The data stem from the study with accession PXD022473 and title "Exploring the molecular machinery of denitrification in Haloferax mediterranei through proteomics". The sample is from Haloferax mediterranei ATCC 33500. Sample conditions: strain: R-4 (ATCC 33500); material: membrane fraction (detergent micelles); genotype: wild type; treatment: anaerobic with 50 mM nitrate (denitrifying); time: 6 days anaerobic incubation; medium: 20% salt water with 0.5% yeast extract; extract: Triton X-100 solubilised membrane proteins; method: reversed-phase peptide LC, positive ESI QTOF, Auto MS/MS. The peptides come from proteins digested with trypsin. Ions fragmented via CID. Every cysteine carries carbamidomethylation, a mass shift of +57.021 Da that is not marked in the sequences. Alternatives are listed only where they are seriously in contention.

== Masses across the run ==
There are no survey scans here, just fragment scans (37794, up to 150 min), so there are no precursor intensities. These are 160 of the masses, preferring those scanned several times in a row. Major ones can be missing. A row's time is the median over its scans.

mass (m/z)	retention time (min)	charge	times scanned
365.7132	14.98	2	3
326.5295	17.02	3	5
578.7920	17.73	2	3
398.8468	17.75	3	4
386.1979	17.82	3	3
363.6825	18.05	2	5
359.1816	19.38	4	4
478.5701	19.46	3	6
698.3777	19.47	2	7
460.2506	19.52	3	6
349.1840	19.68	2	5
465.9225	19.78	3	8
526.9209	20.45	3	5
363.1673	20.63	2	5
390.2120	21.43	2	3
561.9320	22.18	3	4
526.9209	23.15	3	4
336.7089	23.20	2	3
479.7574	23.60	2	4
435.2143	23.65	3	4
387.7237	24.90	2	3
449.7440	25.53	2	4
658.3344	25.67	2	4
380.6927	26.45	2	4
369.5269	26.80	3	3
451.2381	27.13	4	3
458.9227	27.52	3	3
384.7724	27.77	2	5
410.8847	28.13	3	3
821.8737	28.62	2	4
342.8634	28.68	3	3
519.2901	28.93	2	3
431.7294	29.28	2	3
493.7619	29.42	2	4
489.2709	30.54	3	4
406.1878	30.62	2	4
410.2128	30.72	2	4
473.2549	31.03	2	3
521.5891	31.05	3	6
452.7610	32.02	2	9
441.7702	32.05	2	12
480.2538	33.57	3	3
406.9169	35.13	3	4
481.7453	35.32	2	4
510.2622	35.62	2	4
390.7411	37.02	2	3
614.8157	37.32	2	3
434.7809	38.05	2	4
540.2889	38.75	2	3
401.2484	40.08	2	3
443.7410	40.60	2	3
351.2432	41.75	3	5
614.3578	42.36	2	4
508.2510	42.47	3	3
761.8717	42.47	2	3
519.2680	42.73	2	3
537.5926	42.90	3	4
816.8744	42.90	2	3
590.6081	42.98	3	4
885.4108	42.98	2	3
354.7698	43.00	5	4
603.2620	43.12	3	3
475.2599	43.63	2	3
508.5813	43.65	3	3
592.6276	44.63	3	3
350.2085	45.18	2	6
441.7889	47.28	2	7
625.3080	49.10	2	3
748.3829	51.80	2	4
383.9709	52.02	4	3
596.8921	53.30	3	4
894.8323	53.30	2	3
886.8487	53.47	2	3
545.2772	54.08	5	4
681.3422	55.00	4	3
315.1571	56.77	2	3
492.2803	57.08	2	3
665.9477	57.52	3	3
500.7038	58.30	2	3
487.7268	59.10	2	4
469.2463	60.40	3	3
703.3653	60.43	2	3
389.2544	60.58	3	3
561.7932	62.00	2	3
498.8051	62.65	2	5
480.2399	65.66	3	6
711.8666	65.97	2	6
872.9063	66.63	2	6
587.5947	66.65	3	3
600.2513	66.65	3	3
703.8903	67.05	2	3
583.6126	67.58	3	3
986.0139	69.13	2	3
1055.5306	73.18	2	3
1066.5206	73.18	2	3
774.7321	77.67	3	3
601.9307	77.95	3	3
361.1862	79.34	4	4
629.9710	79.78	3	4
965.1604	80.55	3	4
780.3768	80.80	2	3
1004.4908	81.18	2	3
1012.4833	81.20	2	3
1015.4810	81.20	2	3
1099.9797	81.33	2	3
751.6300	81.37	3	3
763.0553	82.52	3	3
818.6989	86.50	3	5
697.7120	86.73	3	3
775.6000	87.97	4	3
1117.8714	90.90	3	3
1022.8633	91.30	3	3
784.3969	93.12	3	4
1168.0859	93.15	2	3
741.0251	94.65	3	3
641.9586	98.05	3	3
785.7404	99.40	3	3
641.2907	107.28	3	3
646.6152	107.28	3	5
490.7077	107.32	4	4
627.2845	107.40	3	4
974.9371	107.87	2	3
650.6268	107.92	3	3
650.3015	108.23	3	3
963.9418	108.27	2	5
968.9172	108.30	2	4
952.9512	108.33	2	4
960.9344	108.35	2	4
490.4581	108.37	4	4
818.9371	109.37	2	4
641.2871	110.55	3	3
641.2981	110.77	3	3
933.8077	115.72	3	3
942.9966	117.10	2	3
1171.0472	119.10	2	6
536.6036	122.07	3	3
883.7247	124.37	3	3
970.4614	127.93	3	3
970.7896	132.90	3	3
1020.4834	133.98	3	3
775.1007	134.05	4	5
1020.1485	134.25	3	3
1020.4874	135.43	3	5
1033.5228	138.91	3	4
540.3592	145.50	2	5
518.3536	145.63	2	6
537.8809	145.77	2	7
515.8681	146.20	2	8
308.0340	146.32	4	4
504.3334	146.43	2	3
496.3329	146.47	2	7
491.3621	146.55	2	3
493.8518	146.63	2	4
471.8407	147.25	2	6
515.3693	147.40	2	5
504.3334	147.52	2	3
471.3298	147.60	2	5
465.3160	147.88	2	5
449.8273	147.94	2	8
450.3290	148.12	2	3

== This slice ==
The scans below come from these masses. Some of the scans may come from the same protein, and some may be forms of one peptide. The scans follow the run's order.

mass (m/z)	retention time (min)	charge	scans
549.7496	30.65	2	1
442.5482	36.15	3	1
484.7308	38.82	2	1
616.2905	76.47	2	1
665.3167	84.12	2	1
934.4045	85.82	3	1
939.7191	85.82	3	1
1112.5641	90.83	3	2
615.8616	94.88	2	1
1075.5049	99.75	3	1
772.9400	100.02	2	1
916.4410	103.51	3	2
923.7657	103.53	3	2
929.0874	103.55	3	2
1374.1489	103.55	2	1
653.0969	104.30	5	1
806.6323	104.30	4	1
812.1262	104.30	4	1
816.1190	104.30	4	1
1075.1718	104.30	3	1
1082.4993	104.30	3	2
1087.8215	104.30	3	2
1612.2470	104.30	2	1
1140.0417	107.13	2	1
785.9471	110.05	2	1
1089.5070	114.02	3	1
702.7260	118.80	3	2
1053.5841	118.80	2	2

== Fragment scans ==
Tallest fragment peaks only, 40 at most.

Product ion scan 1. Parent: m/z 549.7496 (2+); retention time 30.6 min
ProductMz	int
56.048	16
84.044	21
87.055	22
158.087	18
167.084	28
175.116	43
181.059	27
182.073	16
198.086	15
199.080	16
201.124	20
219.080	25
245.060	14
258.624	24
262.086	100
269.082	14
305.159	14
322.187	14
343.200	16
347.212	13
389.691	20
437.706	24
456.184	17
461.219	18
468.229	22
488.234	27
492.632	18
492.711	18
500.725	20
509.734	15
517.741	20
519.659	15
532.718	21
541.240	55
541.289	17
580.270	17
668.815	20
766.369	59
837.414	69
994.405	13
First choice: NM[Oxidation]ASVEEFR
Certainty: almost certain, 99%
Protein: ABC transporter substrate-binding protein (oppA, I3R270)
Annotated peaks: 84.04 = imm(E-H2O), 87.06 = a1, 175.12 = y1, 198.09 = b2-CH4SO, 219.08 = internal M[Oxidation]A, 245.06 = b2-NH3, 262.09 = b2, 305.16 = y2-NH3, 322.19 = y2, 541.24 = prec-NH3(2+), 580.27 = y4, 766.37 = y6, 837.41 = y7

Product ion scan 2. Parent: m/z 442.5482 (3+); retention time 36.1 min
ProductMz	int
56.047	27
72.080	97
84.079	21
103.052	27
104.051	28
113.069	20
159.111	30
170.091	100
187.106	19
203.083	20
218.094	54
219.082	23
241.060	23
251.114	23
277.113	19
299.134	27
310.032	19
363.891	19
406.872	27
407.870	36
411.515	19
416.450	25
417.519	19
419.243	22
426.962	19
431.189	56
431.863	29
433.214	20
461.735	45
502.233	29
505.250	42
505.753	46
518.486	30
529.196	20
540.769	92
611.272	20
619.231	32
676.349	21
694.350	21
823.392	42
First choice: NMASVEEFRDK
Certainty: almost certain, 99%
Protein: ABC transporter substrate-binding protein (oppA, I3R270)
Annotated peaks: 72.08 = imm(V), 104.05 = imm(M), 218.09 = a2, 461.74 = y7(2+), 505.25 = y8(2+), 505.75 = y8(2+) isotope, 540.77 = y9(2+), 694.35 = y5, 823.39 = y6

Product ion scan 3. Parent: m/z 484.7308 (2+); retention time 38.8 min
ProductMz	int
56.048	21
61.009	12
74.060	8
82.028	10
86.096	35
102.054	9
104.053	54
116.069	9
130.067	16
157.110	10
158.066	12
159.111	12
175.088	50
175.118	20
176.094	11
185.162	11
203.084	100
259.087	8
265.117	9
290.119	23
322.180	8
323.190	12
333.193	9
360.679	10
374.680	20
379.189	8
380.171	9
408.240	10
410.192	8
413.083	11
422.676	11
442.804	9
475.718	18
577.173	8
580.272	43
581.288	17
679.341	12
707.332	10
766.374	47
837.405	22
Relative to scan 1, the neutral mass is about 130.04 Da lighter. Recurring here: scan 1's y1, y4, y6 and y7.
First choice: MASVEEFR
Certainty: almost certain, 99%
Protein: ABC transporter substrate-binding protein (oppA, I3R270)
Annotated peaks: 102.05 = imm(E), 104.05 = imm(M), 157.11 = y1-H2O, 175.09 = a2, 175.12 = y1, 203.08 = b2, 290.12 = b3, 374.68 = y6-H2O(2+), 475.72 = prec-H2O(2+), 580.27 = y4, 679.34 = y5, 766.37 = y6, 837.41 = y7

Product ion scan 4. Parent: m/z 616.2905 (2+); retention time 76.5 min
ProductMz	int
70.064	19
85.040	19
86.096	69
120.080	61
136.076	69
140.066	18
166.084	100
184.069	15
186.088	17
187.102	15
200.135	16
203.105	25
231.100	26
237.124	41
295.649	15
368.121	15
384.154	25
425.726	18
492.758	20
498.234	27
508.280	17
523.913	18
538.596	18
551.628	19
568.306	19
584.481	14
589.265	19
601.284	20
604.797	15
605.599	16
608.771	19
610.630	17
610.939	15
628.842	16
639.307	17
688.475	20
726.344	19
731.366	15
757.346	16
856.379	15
First choice: TEGINIGYM[Oxidation]AF
Certainty: less likely, 35%
Protein: ABC transporter substrate-binding protein (oppA, I3R270), if the peptide is right
Annotated peaks: 86.10 = imm(L/I), 120.08 = imm(F), 136.08 = imm(Y), 166.08 = y1, 203.11 = a2, 231.10 = b2, 237.12 = y2, 384.15 = y3

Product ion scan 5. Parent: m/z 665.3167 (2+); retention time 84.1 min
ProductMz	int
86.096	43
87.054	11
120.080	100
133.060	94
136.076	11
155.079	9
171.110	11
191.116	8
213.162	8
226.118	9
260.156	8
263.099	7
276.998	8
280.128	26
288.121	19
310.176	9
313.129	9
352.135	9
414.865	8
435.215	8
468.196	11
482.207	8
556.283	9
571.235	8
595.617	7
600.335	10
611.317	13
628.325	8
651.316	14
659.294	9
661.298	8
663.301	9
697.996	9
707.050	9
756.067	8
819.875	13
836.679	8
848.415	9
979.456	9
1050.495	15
First choice: TEGINIGYMAFN
Certainty: almost certain, 99%
Protein: ABC transporter substrate-binding protein (oppA, I3R270)
Annotated peaks: 86.10 = imm(L/I), 87.05 = imm(N), 120.08 = imm(F), 133.06 = y1, 136.08 = imm(Y), 263.10 = y2-NH3, 280.13 = y2, 288.12 = b3, 352.14 = internal GYM, 482.21 = y4, 600.34 = a6, 628.33 = b6, 848.42 = b8, 979.46 = b9, 1050.50 = b10

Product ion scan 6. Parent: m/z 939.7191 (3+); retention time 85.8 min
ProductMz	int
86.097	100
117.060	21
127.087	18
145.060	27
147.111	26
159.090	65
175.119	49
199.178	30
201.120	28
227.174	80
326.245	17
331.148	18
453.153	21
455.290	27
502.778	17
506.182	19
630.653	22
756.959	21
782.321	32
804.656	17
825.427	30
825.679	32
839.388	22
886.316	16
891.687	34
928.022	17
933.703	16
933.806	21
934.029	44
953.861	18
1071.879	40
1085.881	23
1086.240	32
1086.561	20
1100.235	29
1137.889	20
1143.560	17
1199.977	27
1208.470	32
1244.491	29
First choice: unknown

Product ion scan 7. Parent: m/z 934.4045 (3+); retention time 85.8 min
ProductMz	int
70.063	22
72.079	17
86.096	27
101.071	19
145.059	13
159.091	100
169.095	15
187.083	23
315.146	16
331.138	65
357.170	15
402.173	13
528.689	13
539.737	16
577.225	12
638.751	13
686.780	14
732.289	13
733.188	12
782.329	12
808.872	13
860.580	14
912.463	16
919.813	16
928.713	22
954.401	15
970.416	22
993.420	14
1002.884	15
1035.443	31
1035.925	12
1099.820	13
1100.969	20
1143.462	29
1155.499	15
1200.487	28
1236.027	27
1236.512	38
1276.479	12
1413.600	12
First choice: SGWANSEYMDLIEQGQSTYDEAER and a sodium ion in place of a proton (+21.982 Da), position not fixed by the fragments
Certainty: about even, 40%
Protein: ABC transporter substrate-binding protein (oppA, I3R270), if the peptide is right
Annotated peaks: 86.10 = imm(L/I), 101.07 = imm(Q), 145.06 = b2, 159.09 = imm(W), 315.15 = internal GWA, 331.14 = b3, 402.17 = b4, 732.29 = b7, 782.33 = y6, 928.71 = prec-NH3(3+), 970.42 = y8, 1035.44 = y17(2+), 1143.46 = y19(2+), 1155.50 = y10, 1200.49 = y20(2+), 1236.03 = y21(2+), 1276.48 = b11

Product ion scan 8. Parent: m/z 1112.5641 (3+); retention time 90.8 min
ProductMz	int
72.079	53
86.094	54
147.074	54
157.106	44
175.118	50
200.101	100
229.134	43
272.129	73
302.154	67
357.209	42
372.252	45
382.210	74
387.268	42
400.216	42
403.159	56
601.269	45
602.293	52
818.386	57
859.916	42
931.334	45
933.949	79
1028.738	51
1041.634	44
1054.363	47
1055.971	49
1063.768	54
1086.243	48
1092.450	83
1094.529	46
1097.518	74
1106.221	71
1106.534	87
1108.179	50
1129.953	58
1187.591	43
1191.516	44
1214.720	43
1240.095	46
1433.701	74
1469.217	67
First choice: AQSLASGELDIVDGLGAQSSVQVENASNADLVR with a sodium ion in place of a proton (+21.982 Da); the site is not settled
Certainty: less likely, 30%
Protein: ABC transporter substrate-binding protein (oppA, I3R270), if the peptide is right
Annotated peaks: 72.08 = imm(V), 86.09 = imm(L/I), 157.11 = y1-H2O, 175.12 = y1, 200.10 = b2, 387.27 = y3, 400.22 = b4, 1106.53 = prec-H2O(3+), 1187.59 = y11, 1240.10 = y24(2+)

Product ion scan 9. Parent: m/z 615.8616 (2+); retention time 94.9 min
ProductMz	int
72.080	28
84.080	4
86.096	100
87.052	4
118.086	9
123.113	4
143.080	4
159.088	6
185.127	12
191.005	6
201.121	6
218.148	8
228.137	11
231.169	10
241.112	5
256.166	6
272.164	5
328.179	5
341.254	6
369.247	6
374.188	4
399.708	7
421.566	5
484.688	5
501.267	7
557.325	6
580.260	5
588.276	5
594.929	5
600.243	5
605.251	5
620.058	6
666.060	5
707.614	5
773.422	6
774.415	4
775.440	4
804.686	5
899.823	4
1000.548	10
First choice: IAAISGPYLNLV
Certainty: almost certain, 99%
Protein: ABC transporter substrate-binding protein (oppA, I3R270)
Annotated peaks: 72.08 = imm(V), 86.10 = imm(L/I), 118.09 = y1, 143.08 = internal AA, 185.13 = b2, 201.12 = internal IS, 231.17 = y2, 256.17 = b3, 341.25 = a4, 369.25 = b4, 773.42 = b8, 775.44 = y7, 1000.55 = b10

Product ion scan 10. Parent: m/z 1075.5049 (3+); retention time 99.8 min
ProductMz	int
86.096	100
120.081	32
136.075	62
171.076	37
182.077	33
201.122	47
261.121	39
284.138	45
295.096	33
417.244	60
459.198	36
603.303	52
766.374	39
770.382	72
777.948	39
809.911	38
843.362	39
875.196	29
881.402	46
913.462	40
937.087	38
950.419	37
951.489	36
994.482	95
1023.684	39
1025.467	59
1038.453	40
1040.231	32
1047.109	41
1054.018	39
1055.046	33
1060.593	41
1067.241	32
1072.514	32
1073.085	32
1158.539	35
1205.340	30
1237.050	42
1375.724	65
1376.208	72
First choice: ESLYNQANQIAHDEAPWVYLDYADELR isolated at M+1
Certainty: less likely, 20%
Next best: ESLYN[Deamidated]QANQIAHDEAPWVYLDYADELR, less likely, 15%; ESLYNQAN[Deamidated]QIAHDEAPWVYLDYADELR, less likely, 10%; ESLYNQ[Deamidated]ANQIAHDEAPWVYLDYADELR, less likely, 5%
Protein: ABC transporter substrate-binding protein (oppA, I3R270), if the peptide is right
Annotated peaks, taking the likeliest candidate: 86.10 = imm(L/I), 136.08 = imm(Y), 417.24 = y3, 603.30 = y5, 766.37 = y6, 770.38 = y12(2+), 881.40 = y7, 994.48 = y8, 1025.47 = b18-NH3(2+)

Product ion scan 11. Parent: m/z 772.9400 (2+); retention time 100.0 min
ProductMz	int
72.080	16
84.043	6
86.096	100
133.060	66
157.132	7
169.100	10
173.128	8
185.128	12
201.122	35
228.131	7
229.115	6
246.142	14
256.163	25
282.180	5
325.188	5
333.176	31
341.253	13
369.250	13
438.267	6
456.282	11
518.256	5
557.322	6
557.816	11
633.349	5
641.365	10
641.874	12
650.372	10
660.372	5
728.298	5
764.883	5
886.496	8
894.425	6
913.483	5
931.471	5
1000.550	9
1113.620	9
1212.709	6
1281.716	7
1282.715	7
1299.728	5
Against scan 9, this peptide measures about 314.16 Da heavier. Shared peaks include scan 9's b2, b3, b4 and b10.
First choice: IAAISGPYLNLVSLN
Certainty: almost certain, 99%
Protein: ABC transporter substrate-binding protein (oppA, I3R270)
Annotated peaks: 72.08 = imm(V), 86.10 = imm(L/I), 133.06 = y1, 157.13 = a2, 173.13 = internal IS-CO, 185.13 = b2, 201.12 = internal IS, 229.12 = y2-NH3, 246.14 = y2, 256.16 = b3, 333.18 = y3, 341.25 = a4, 369.25 = b4, 438.27 = b5-H2O, 456.28 = b5, 641.37 = y6-H2O, 886.50 = b9, 1000.55 = b10, 1113.62 = b11, 1212.71 = b12, 1281.72 = b13-H2O, 1282.72 = b13-NH3, 1299.73 = b13

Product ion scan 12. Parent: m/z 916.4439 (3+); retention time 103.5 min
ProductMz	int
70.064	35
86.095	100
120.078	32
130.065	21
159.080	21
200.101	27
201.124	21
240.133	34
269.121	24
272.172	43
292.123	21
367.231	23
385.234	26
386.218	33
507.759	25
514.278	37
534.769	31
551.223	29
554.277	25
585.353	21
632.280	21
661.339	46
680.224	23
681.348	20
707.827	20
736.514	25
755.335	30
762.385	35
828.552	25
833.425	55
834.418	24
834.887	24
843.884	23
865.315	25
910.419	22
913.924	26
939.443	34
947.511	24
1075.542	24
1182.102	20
First choice: AQSLLEEAGYGDGFSFELATFQNPR
Certainty: highly likely, 90%
Protein: ABC transporter substrate-binding protein (oppA, I3R270)
Annotated peaks: 70.06 = imm(P), 86.10 = imm(L/I), 120.08 = imm(F), 200.10 = b2, 201.12 = internal SL, 269.12 = b3-H2O, 272.17 = y2, 386.22 = y3, 514.28 = y4, 661.34 = y5, 762.39 = y6, 833.43 = y7, 834.89 = y15-NH3(2+), 910.42 = prec-H2O(3+), 1075.54 = y9

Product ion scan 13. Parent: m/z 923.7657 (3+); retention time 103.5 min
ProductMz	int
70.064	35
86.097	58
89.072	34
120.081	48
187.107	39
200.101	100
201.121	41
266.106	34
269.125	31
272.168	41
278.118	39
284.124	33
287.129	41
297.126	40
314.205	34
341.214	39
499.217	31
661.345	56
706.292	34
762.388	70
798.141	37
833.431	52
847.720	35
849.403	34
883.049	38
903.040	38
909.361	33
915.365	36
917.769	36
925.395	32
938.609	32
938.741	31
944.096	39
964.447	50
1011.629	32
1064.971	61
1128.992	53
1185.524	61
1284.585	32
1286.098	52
First choice: AQSLLEEAGYGDGFSFELATFQNPR + a sodium ion in place of a proton (+21.982 Da) (site open)
Certainty: about even, 40%
Protein: ABC transporter substrate-binding protein (oppA, I3R270), if the peptide is right
Annotated peaks: 70.06 = imm(P), 86.10 = imm(L/I), 120.08 = imm(F), 200.10 = b2, 201.12 = internal SL, 269.13 = b3-H2O, 272.17 = y2, 287.13 = b3, 314.21 = internal SLL, 661.35 = y5, 762.39 = y6, 833.43 = y7, 917.77 = prec-H2O(3+), 964.45 = y17(2+), 1128.99 = y20(2+), 1185.52 = y21(2+)

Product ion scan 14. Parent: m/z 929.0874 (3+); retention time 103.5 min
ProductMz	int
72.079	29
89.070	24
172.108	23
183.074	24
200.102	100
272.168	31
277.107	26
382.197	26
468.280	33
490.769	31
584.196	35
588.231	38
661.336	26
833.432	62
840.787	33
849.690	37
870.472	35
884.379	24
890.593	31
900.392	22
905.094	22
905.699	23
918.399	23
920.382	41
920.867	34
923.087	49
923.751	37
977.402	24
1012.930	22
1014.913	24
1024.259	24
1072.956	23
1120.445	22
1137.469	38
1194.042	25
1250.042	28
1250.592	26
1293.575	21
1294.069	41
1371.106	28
First choice: AQSLLEEAGYGDGFSFELATFQNPR and a calcium ion in place of two protons (+37.947 Da), position not fixed by the fragments
Certainty: less likely, 30%
Protein: ABC transporter substrate-binding protein (oppA, I3R270), if the peptide is right
Annotated peaks: 172.11 = a2, 183.07 = b2-NH3, 200.10 = b2, 272.17 = y2, 661.34 = y5, 833.43 = y7, 920.38 = b9-NH3, 923.09 = prec-H2O(3+), 1250.04 = y22(2+), 1293.58 = y23(2+), 1294.07 = y23(2+) isotope

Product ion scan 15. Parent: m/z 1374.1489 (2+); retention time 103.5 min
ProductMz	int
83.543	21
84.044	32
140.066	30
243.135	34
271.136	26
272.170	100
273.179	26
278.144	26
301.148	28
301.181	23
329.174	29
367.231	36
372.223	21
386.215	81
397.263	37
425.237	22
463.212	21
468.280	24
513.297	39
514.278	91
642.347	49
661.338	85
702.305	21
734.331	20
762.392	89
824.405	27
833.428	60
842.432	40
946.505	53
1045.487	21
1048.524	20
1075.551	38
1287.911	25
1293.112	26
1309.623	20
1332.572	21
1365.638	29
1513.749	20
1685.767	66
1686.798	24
The same neutral mass as scan 12, in a different charge state and at about the same time. The peaks in common include scan 12's y2, y3, y4, y5, y6, y7 and y9.
First choice: AQSLLEEAGYGDGFSFELATFQNPR
Certainty: almost certain, 99%
Protein: ABC transporter substrate-binding protein (oppA, I3R270)
Annotated peaks: 84.04 = imm(E-H2O), 243.14 = internal LE, 272.17 = y2, 386.22 = y3, 513.30 = b5, 514.28 = y4, 642.35 = b6, 661.34 = y5, 762.39 = y6, 824.41 = b8-H2O, 833.43 = y7, 842.43 = b8, 946.51 = y8, 1045.49 = b10-NH3, 1075.55 = y9, 1365.64 = prec-NH3(2+), 1513.75 = y13, 1685.77 = y15

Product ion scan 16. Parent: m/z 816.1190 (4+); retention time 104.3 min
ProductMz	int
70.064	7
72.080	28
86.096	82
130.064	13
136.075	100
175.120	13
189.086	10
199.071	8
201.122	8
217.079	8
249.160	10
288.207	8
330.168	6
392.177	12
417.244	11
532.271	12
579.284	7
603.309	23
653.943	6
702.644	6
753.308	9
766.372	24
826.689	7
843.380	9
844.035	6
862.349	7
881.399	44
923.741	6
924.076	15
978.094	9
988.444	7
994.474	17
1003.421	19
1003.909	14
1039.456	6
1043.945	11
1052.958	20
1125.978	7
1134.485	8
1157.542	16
First choice: ESLYNQANQIAHDEAPWVYLDYADELR, carrying a calcium ion in place of two protons (+37.947 Da) at an undetermined site
Certainty: highly likely, 90%
Protein: ABC transporter substrate-binding protein (oppA, I3R270)
Annotated peaks: 70.06 = imm(P), 72.08 = imm(V), 86.10 = imm(L/I), 136.08 = imm(Y), 175.12 = y1, 189.09 = a2, 199.07 = b2-H2O, 201.12 = internal SL, 217.08 = b2, 288.21 = y2, 330.17 = b3, 417.24 = y3, 532.27 = y4, 579.28 = y9(2+), 603.31 = y5, 753.31 = b13-NH3(2+), 766.37 = y6, 881.40 = y7, 923.74 = y23(3+), 924.08 = y23(3+) isotope, 978.09 = y24(3+), 994.47 = y8, 1003.42 = b17(2+), 1043.95 = b18-H2O(2+), 1052.96 = b18(2+), 1125.98 = b19-NH3(2+), 1134.49 = b19(2+), 1157.54 = y9

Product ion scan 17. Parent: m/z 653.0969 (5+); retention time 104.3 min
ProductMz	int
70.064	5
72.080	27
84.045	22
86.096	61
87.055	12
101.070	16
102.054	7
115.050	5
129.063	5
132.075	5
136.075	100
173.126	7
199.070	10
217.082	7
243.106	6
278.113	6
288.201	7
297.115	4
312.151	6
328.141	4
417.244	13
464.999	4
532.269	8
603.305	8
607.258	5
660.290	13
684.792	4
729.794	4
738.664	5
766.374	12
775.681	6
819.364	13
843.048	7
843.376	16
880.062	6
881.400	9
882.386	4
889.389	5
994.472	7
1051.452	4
First choice: ESLYNQANQIAHDEAPWVYLDYADELR + a calcium ion in place of two protons (+37.947 Da) (site open)
Certainty: about even, 40%
Protein: ABC transporter substrate-binding protein (oppA, I3R270), if the peptide is right
Annotated peaks: 70.06 = imm(P), 72.08 = imm(V), 84.05 = imm(E-H2O), 86.10 = imm(L/I), 87.06 = imm(N), 101.07 = imm(Q), 102.05 = a1, 136.08 = imm(Y), 199.07 = b2-H2O, 217.08 = b2, 243.11 = internal NQ, 278.11 = internal YN, 288.20 = y2, 312.15 = b3-H2O, 417.24 = y3, 532.27 = y4, 603.31 = y5, 738.66 = y18(3+), 766.37 = y6, 819.36 = y20(3+), 843.05 = y21(3+), 843.38 = y21(3+) isotope, 881.40 = y7, 889.39 = y14(2+), 994.47 = y8

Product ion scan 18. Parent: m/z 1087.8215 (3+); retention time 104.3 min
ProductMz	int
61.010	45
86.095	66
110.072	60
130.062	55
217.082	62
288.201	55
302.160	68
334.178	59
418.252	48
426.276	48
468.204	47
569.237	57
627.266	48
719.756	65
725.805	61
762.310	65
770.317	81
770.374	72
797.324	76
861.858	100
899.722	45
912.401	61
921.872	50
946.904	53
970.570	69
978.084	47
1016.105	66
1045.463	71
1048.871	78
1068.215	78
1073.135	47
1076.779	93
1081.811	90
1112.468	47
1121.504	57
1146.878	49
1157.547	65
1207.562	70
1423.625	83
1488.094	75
The same neutral mass and time as scan 16, whose b2, y2, y9 and y24(3+) are here too. So this is probably the same peptide, though this scan can't settle it alone.
First choice: unknown

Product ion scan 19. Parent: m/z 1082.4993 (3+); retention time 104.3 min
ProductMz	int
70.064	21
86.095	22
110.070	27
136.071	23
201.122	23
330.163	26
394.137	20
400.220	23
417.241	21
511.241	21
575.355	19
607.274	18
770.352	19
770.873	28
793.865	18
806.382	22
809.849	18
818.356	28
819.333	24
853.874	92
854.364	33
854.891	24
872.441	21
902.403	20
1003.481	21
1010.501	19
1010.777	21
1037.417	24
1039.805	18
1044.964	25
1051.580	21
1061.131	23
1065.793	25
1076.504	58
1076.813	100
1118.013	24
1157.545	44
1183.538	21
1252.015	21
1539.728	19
First choice: ESLYNQANQIAHDEAPWVYLDYADELR and a sodium ion in place of a proton (+21.982 Da), position not fixed by the fragments
Certainty: about even, 40%
Protein: ABC transporter substrate-binding protein (oppA, I3R270), if the peptide is right
Annotated peaks: 70.06 = imm(P), 86.10 = imm(L/I), 110.07 = imm(H), 201.12 = internal SL, 330.16 = b3, 400.22 = y3-NH3, 417.24 = y3, 607.27 = b5, 806.38 = b7, 809.85 = b14-NH3(2+), 818.36 = b14(2+), 853.87 = b15(2+), 902.40 = b16(2+), 1044.96 = b18(2+), 1076.50 = prec-H2O(3+), 1076.81 = prec-NH3(3+), 1118.01 = b19-NH3(2+), 1157.55 = y9, 1539.73 = y12

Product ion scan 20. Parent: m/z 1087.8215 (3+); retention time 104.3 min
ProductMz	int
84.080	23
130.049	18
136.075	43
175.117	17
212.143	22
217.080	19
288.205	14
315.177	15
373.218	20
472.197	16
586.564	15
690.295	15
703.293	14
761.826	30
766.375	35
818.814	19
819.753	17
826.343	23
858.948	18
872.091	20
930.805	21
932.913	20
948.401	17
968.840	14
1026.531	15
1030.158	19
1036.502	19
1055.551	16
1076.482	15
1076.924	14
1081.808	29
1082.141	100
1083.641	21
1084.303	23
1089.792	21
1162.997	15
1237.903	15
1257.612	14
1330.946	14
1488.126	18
First choice: none found

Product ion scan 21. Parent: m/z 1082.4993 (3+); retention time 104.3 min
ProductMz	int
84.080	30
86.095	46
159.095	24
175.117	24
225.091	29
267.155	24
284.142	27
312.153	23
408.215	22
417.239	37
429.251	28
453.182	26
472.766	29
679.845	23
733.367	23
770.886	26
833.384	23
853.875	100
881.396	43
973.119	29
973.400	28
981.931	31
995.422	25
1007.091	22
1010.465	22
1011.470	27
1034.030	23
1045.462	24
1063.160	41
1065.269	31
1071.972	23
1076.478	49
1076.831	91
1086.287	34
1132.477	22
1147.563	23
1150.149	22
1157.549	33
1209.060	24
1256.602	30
First choice: ESLYNQANQIAHDEAPWVYLDYADELR plus a sodium ion in place of a proton (+21.982 Da), site not determined
Certainty: about even, 40%
Protein: ABC transporter substrate-binding protein (oppA, I3R270), if the peptide is right
Annotated peaks: 86.10 = imm(L/I), 175.12 = y1, 312.15 = b3-H2O, 417.24 = y3, 853.88 = b15(2+), 881.40 = y7, 995.42 = b17(2+), 1010.47 = y25(3+), 1076.48 = prec-H2O(3+), 1076.83 = prec-NH3(3+), 1157.55 = y9, 1256.60 = y10

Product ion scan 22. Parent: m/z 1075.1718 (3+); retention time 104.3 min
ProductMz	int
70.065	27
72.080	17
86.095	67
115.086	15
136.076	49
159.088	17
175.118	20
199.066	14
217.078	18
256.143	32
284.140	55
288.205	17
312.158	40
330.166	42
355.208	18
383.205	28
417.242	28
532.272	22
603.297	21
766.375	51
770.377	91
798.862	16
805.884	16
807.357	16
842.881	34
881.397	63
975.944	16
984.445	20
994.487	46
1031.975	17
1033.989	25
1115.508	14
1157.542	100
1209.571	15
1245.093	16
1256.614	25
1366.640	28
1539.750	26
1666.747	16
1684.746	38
Against scan 16, the neutral mass is about 37.95 Da lighter. Recurring here: that scan's y1, y2, y3, y4, y6, y7, y8 and y9. Shifted by that mass, divided by the ion's charge: scan 16's b17(2+) to 984.45, b18(2+) to 1033.99, b19(2+) to 1115.51.
First choice: ESLYNQANQIAHDEAPWVYLDYADELR
Certainty: almost certain, 99%
Protein: ABC transporter substrate-binding protein (oppA, I3R270)
Annotated peaks: 70.07 = imm(P), 72.08 = imm(V), 86.10 = imm(L/I), 136.08 = imm(Y), 175.12 = y1, 256.14 = internal PW-CO, 284.14 = internal PW, 288.21 = y2, 312.16 = b3-H2O, 330.17 = b3, 383.21 = internal PWV, 417.24 = y3, 532.27 = y4, 766.38 = y6, 770.38 = y12(2+), 798.86 = b14-NH3(2+), 805.88 = y13(2+), 807.36 = b14(2+), 842.88 = b15(2+), 881.40 = y7, 975.94 = b17-NH3(2+), 984.45 = b17(2+), 994.49 = y8, 1031.98 = y17(2+), 1033.99 = b18(2+), 1115.51 = b19(2+), 1157.54 = y9, 1209.57 = y20(2+), 1245.09 = y21(2+), 1256.61 = y10, 1539.75 = y12, 1666.75 = b15-H2O, 1684.75 = b15

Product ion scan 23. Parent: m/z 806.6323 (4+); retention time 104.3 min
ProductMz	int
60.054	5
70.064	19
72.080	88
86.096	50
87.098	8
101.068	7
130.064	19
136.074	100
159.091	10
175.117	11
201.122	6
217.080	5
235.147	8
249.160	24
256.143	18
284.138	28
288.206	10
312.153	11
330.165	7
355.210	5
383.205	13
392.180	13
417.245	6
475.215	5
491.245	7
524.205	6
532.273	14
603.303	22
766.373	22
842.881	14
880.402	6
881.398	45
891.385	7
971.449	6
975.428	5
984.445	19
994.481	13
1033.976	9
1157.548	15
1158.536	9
Same neutral mass as scan 22, at another charge and at about the same time. Recurring here: that scan's y1, y2, y3, y4, y6, y7, y8 and y9.
First choice: ESLYNQANQIAHDEAPWVYLDYADELR
Certainty: almost certain, 99%
Protein: ABC transporter substrate-binding protein (oppA, I3R270)
Annotated peaks: 70.06 = imm(P), 72.08 = imm(V), 86.10 = imm(L/I), 87.10 = imm(L/I) isotope, 136.07 = imm(Y), 159.09 = imm(W), 175.12 = y1, 201.12 = internal SL, 217.08 = b2, 256.14 = internal PW-CO, 284.14 = internal PW, 288.21 = y2, 312.15 = b3-H2O, 330.17 = b3, 383.21 = internal PWV, 392.18 = internal YLD, 417.25 = y3, 475.22 = b4-H2O, 532.27 = y4, 603.30 = y5, 766.37 = y6, 842.88 = b15(2+), 881.40 = y7, 975.43 = b17-H2O(2+), 984.45 = b17(2+), 994.48 = y8, 1033.98 = b18(2+), 1157.55 = y9

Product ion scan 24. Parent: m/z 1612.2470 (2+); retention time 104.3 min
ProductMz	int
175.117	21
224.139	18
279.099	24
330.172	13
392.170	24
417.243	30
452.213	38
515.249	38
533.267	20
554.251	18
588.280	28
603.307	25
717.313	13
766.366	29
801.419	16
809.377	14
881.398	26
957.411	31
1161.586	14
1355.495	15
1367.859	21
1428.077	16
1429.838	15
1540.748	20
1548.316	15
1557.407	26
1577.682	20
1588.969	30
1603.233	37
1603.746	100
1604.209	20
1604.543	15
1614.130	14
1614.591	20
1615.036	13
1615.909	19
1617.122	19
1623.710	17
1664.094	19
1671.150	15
Same neutral mass as scan 22, at another charge and at about the same time. Recurring here: that scan's b3, y1, y3, y6 and y7.
First choice: ESLYNQANQIAHDEAPWVYLDYADELR
Certainty: about even, 60%
Protein: ABC transporter substrate-binding protein (oppA, I3R270), if the peptide is right
Annotated peaks: 175.12 = y1, 330.17 = b3, 417.24 = y3, 515.25 = y4-NH3, 603.31 = y5, 717.31 = b6-H2O, 766.37 = y6, 881.40 = y7, 1603.23 = prec-H2O(2+), 1603.75 = prec-NH3(2+)

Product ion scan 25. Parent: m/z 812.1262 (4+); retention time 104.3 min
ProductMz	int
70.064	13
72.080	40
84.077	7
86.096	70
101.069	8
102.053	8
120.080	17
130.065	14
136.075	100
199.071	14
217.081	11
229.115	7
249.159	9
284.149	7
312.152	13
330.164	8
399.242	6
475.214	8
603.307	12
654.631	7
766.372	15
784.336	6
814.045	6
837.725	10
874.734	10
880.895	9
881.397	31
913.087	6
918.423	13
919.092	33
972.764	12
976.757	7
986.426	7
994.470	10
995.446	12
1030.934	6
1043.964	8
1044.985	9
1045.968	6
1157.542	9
First choice: ESLYNQANQIAHDEAPWVYLDYADELR with a sodium ion in place of a proton (+21.982 Da); the site is not settled
Certainty: about even, 40%
Protein: ABC transporter substrate-binding protein (oppA, I3R270), if the peptide is right
Annotated peaks: 70.06 = imm(P), 72.08 = imm(V), 86.10 = imm(L/I), 101.07 = imm(Q), 102.05 = a1, 136.08 = imm(Y), 199.07 = b2-H2O, 217.08 = b2, 312.15 = b3-H2O, 330.16 = b3, 399.24 = y3-H2O, 475.21 = b4-H2O, 603.31 = y5, 766.37 = y6, 814.05 = y20(3+), 837.73 = y21(3+), 881.40 = y7, 918.42 = y23(3+), 972.76 = y24(3+), 986.43 = b17-H2O(2+), 994.47 = y8, 995.45 = b17(2+), 1044.99 = b18(2+), 1157.54 = y9

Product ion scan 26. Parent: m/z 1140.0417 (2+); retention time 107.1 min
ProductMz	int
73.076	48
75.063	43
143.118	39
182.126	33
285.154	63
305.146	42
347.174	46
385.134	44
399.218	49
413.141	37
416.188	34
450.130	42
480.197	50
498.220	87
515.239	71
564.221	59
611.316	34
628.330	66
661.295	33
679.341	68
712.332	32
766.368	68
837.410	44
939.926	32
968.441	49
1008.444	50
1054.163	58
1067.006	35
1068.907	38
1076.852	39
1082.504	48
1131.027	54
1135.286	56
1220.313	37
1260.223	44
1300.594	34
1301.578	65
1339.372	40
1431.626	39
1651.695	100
Compared with scan 5, the neutral mass is about 949.45 Da heavier. Recurring here: scan 5's b6. Moved by the same mass: scan 5's y1 to 1082.50 (y9 here), y4 to 1431.63 (y12 here).
First choice: TEGINIGYMAFNMASVEEFR
Certainty: highly likely, 90%
Protein: ABC transporter substrate-binding protein (oppA, I3R270)
Annotated peaks: 285.15 = internal GIN, 498.22 = b5-NH3, 515.24 = b5, 628.33 = b6, 679.34 = y5, 766.37 = y6, 837.41 = y7, 939.93 = y16(2+), 968.44 = y8, 1082.50 = y9, 1131.03 = prec-H2O(2+), 1300.59 = y11, 1431.63 = y12, 1651.70 = y14

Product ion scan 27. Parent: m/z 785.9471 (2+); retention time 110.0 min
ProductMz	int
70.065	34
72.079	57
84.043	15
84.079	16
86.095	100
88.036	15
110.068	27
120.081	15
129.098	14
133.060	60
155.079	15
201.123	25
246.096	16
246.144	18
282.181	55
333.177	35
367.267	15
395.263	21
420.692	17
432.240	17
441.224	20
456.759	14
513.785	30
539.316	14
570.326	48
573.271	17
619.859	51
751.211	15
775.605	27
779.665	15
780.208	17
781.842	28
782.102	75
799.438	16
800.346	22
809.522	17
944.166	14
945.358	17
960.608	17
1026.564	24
Relative to scan 11, this peptide measures about 26.01 Da heavier. Recurring here: that scan's y1, y2 and y3. Shifted by that mass: that scan's b3 to 282.18, b4 to 395.26, b10 to 1026.56.
First choice: [Delta:H(2)C(2)]-IAAISGPYLNLVSLN
Certainty: about even, 50%
Protein: ABC transporter substrate-binding protein (oppA, I3R270), if the peptide is right
Annotated peaks: 70.07 = imm(P), 72.08 = imm(V), 86.10 = imm(L/I), 133.06 = y1, 201.12 = internal IS, 246.14 = y2, 282.18 = b3, 333.18 = y3, 367.27 = a4, 395.26 = b4, 432.24 = y4, 539.32 = b6, 799.44 = b8, 1026.56 = b10

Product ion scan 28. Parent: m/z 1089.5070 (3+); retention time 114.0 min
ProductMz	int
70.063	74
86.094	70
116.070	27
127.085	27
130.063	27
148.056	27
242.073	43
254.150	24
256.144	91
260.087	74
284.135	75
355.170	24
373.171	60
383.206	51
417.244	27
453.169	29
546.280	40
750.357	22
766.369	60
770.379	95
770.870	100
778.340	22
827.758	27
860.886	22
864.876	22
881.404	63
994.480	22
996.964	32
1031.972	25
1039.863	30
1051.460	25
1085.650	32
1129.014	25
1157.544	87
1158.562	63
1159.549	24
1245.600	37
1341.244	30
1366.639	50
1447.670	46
First choice: [Carbamyl]-ESLYNQANQIAHDEAPWVYLDYADELR
Certainty: about even, 40%
Protein: ABC transporter substrate-binding protein (oppA, I3R270), if the peptide is right
Annotated peaks: 70.06 = imm(P), 260.09 = b2, 373.17 = b3, 383.21 = internal PWV, 417.24 = y3, 453.17 = internal AHDE, 766.37 = y6, 770.38 = y12(2+), 778.34 = b6, 881.40 = y7, 994.48 = y8, 1031.97 = y17(2+), 1157.54 = y9, 1447.67 = y24(2+)

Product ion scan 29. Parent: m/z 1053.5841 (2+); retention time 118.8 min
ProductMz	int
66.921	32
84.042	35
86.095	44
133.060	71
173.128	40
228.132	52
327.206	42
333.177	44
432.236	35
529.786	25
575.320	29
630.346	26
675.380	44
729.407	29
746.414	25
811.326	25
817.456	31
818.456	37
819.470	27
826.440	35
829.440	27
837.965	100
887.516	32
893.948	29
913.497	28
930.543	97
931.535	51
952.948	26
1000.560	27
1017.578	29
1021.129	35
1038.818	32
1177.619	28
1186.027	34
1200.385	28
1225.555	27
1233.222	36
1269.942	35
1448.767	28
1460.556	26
First choice: [Carbamyl]-VSGFKIAAISGPYLNLVSLN
Certainty: less likely, 25%
Next best: VSGFK[Carbamyl]IAAISGPYLNLVSLN, less likely, 10%
The peaks do not settle the modification site.
Protein: ABC transporter substrate-binding protein (oppA, I3R270), if the peptide is right
Annotated peaks, taking the likeliest candidate: 86.10 = imm(L/I), 133.06 = y1, 228.13 = y2-H2O, 333.18 = y3, 675.38 = b6, 729.41 = b7-NH3, 746.41 = b7, 817.46 = b8, 829.44 = b16-NH3(2+), 837.97 = b16(2+), 913.50 = b9-NH3, 930.54 = b9, 1000.56 = b10-NH3, 1017.58 = b10

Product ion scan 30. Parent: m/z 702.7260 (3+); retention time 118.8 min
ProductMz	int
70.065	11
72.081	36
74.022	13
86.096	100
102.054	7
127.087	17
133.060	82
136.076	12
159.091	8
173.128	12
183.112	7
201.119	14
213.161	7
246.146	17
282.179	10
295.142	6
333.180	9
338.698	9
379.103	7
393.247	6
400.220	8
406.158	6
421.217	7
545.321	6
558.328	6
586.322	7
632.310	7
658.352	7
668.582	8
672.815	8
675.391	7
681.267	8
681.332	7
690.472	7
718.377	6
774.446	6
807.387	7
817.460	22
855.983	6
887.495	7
First choice: VSGFK[Carbamyl]IAAISGPYLNLVSLN
Certainty: less likely, 30%
Next best: [Carbamyl]-VSGFKIAAISGPYLNLVSLN, less likely, 10%
The peaks do not settle the modification site.
Protein: ABC transporter substrate-binding protein (oppA, I3R270), if the peptide is right
Annotated peaks, taking the likeliest candidate: 70.07 = imm(P), 72.08 = imm(V), 86.10 = imm(L/I), 133.06 = y1, 136.08 = imm(Y), 213.16 = internal LV, 246.15 = y2, 333.18 = y3, 400.22 = b8-H2O(2+), 545.32 = y5, 586.32 = b12(2+), 658.35 = b6-NH3, 675.39 = b6, 817.46 = b8, 887.50 = b17(2+)

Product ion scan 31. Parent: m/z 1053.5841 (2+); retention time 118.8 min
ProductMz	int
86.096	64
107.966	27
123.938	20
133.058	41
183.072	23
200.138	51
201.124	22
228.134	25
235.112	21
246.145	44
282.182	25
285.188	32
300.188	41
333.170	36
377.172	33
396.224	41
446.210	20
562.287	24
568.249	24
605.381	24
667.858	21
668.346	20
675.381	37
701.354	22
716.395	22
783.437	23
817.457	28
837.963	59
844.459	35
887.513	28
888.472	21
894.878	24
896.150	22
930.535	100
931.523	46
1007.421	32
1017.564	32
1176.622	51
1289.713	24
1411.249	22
First choice: VSGFK[Carbamyl]IAAISGPYLNLVSLN
Certainty: less likely, 35%
Protein: ABC transporter substrate-binding protein (oppA, I3R270), if the peptide is right
Annotated peaks: 86.10 = imm(L/I), 201.12 = internal IS, 228.13 = y2-H2O, 246.15 = y2, 282.18 = internal LVS-H2O, 300.19 = internal LVS, 333.17 = y3, 562.29 = b5, 667.86 = b13(2+), 675.38 = b6, 817.46 = b8, 837.96 = b16(2+), 887.51 = b17(2+), 930.54 = b9, 1017.56 = b10, 1176.62 = y11, 1289.71 = y12

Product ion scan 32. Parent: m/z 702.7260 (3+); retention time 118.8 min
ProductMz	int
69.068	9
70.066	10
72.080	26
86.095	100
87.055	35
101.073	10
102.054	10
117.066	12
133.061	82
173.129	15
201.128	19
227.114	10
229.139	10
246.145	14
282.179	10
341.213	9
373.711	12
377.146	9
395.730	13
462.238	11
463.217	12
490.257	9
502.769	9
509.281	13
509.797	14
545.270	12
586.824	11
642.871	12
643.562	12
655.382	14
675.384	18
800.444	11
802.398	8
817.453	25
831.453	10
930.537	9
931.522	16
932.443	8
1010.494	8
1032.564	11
First choice: VSGFK[Carbamyl]IAAISGPYLNLVSLN
Certainty: less likely, 20%
Next best: [Carbamyl]-VSGFKIAAISGPYLNLVSLN, less likely, 15%
The peaks do not settle the modification site.
Protein: ABC transporter substrate-binding protein (oppA, I3R270), if the peptide is right
Annotated peaks, taking the likeliest candidate: 70.07 = imm(P), 72.08 = imm(V), 86.10 = imm(L/I), 87.06 = imm(N), 133.06 = y1, 246.15 = y2, 373.71 = b7(2+), 509.28 = b10(2+), 545.27 = b5-NH3, 675.38 = b6, 800.44 = b8-NH3, 817.45 = b8, 930.54 = b9, 1032.56 = y9

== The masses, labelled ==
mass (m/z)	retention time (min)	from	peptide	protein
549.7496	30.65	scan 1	NM[Oxidation]ASVEEFR	oppA
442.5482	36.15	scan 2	NMASVEEFRDK	oppA
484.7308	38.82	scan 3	MASVEEFR	oppA
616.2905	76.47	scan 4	TEGINIGYM[Oxidation]AF (only a guess)	oppA, if the peptide is right
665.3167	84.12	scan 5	TEGINIGYMAFN	oppA
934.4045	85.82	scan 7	SGWANSEYMDLIEQGQSTYDEAER plus a sodium ion in place of a proton (+21.982 Da), site not determined (only a guess)	oppA, if the peptide is right
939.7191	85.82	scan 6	unknown	-
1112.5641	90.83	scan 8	AQSLASGELDIVDGLGAQSSVQVENASNADLVR with a sodium ion in place of a proton (+21.982 Da) (unlocalised) (only a guess)	oppA, if the peptide is right
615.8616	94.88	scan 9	IAAISGPYLNLV	oppA
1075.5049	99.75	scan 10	ESLYNQANQIAHDEAPWVYLDYADELR isolated at M+1 (only a guess)	oppA, if the peptide is right
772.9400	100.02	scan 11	IAAISGPYLNLVSLN	oppA
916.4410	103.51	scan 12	AQSLLEEAGYGDGFSFELATFQNPR	oppA
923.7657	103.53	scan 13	AQSLLEEAGYGDGFSFELATFQNPR with a sodium ion in place of a proton (+21.982 Da) (unlocalised) (only a guess)	oppA, if the peptide is right
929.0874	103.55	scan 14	AQSLLEEAGYGDGFSFELATFQNPR with a calcium ion in place of two protons (+37.947 Da); the site is not settled (only a guess)	oppA, if the peptide is right
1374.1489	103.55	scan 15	AQSLLEEAGYGDGFSFELATFQNPR	oppA
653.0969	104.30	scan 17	ESLYNQANQIAHDEAPWVYLDYADELR with a calcium ion in place of two protons (+37.947 Da); the site is not settled (only a guess)	oppA, if the peptide is right
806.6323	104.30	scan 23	ESLYNQANQIAHDEAPWVYLDYADELR	oppA
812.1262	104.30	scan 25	ESLYNQANQIAHDEAPWVYLDYADELR plus a sodium ion in place of a proton (+21.982 Da), site not determined (only a guess)	oppA, if the peptide is right
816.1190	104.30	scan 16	ESLYNQANQIAHDEAPWVYLDYADELR and a calcium ion in place of two protons (+37.947 Da), position not fixed by the fragments	oppA
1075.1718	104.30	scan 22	ESLYNQANQIAHDEAPWVYLDYADELR	oppA
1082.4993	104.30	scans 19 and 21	ESLYNQANQIAHDEAPWVYLDYADELR plus a sodium ion in place of a proton (+21.982 Da), site not determined (only a guess)	oppA, if the peptide is right
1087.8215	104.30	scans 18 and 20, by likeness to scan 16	ESLYNQANQIAHDEAPWVYLDYADELR and a calcium ion in place of two protons (+37.947 Da), position not fixed by the fragments	oppA
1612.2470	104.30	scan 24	ESLYNQANQIAHDEAPWVYLDYADELR (uncertain)	oppA, if the peptide is right
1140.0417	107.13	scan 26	TEGINIGYMAFNMASVEEFR	oppA
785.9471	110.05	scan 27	[Delta:H(2)C(2)]-IAAISGPYLNLVSLN (uncertain)	oppA, if the peptide is right
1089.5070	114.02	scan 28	[Carbamyl]-ESLYNQANQIAHDEAPWVYLDYADELR (only a guess)	oppA, if the peptide is right
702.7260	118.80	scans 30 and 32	VSGFK[Carbamyl]IAAISGPYLNLVSLN (only a guess)	oppA, if the peptide is right
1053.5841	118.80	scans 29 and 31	VSGFK[Carbamyl]IAAISGPYLNLVSLN (only a guess)	oppA, if the peptide is right

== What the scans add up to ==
- Scans 1, 2, 3, 5, 9, 11, 12, 15, 16, 22, 23 and 26: 9 peptides of ABC transporter substrate-binding protein (oppA, I3R270). These scans cover residues 306-327, 379-403, 521-547 and 558-572 of its 572 residues. Scans 4, 7, 8, 10, 13, 14, 17, 19, 21, 24, 25, 27, 28, 29, 30, 31 and 32 may belong here too.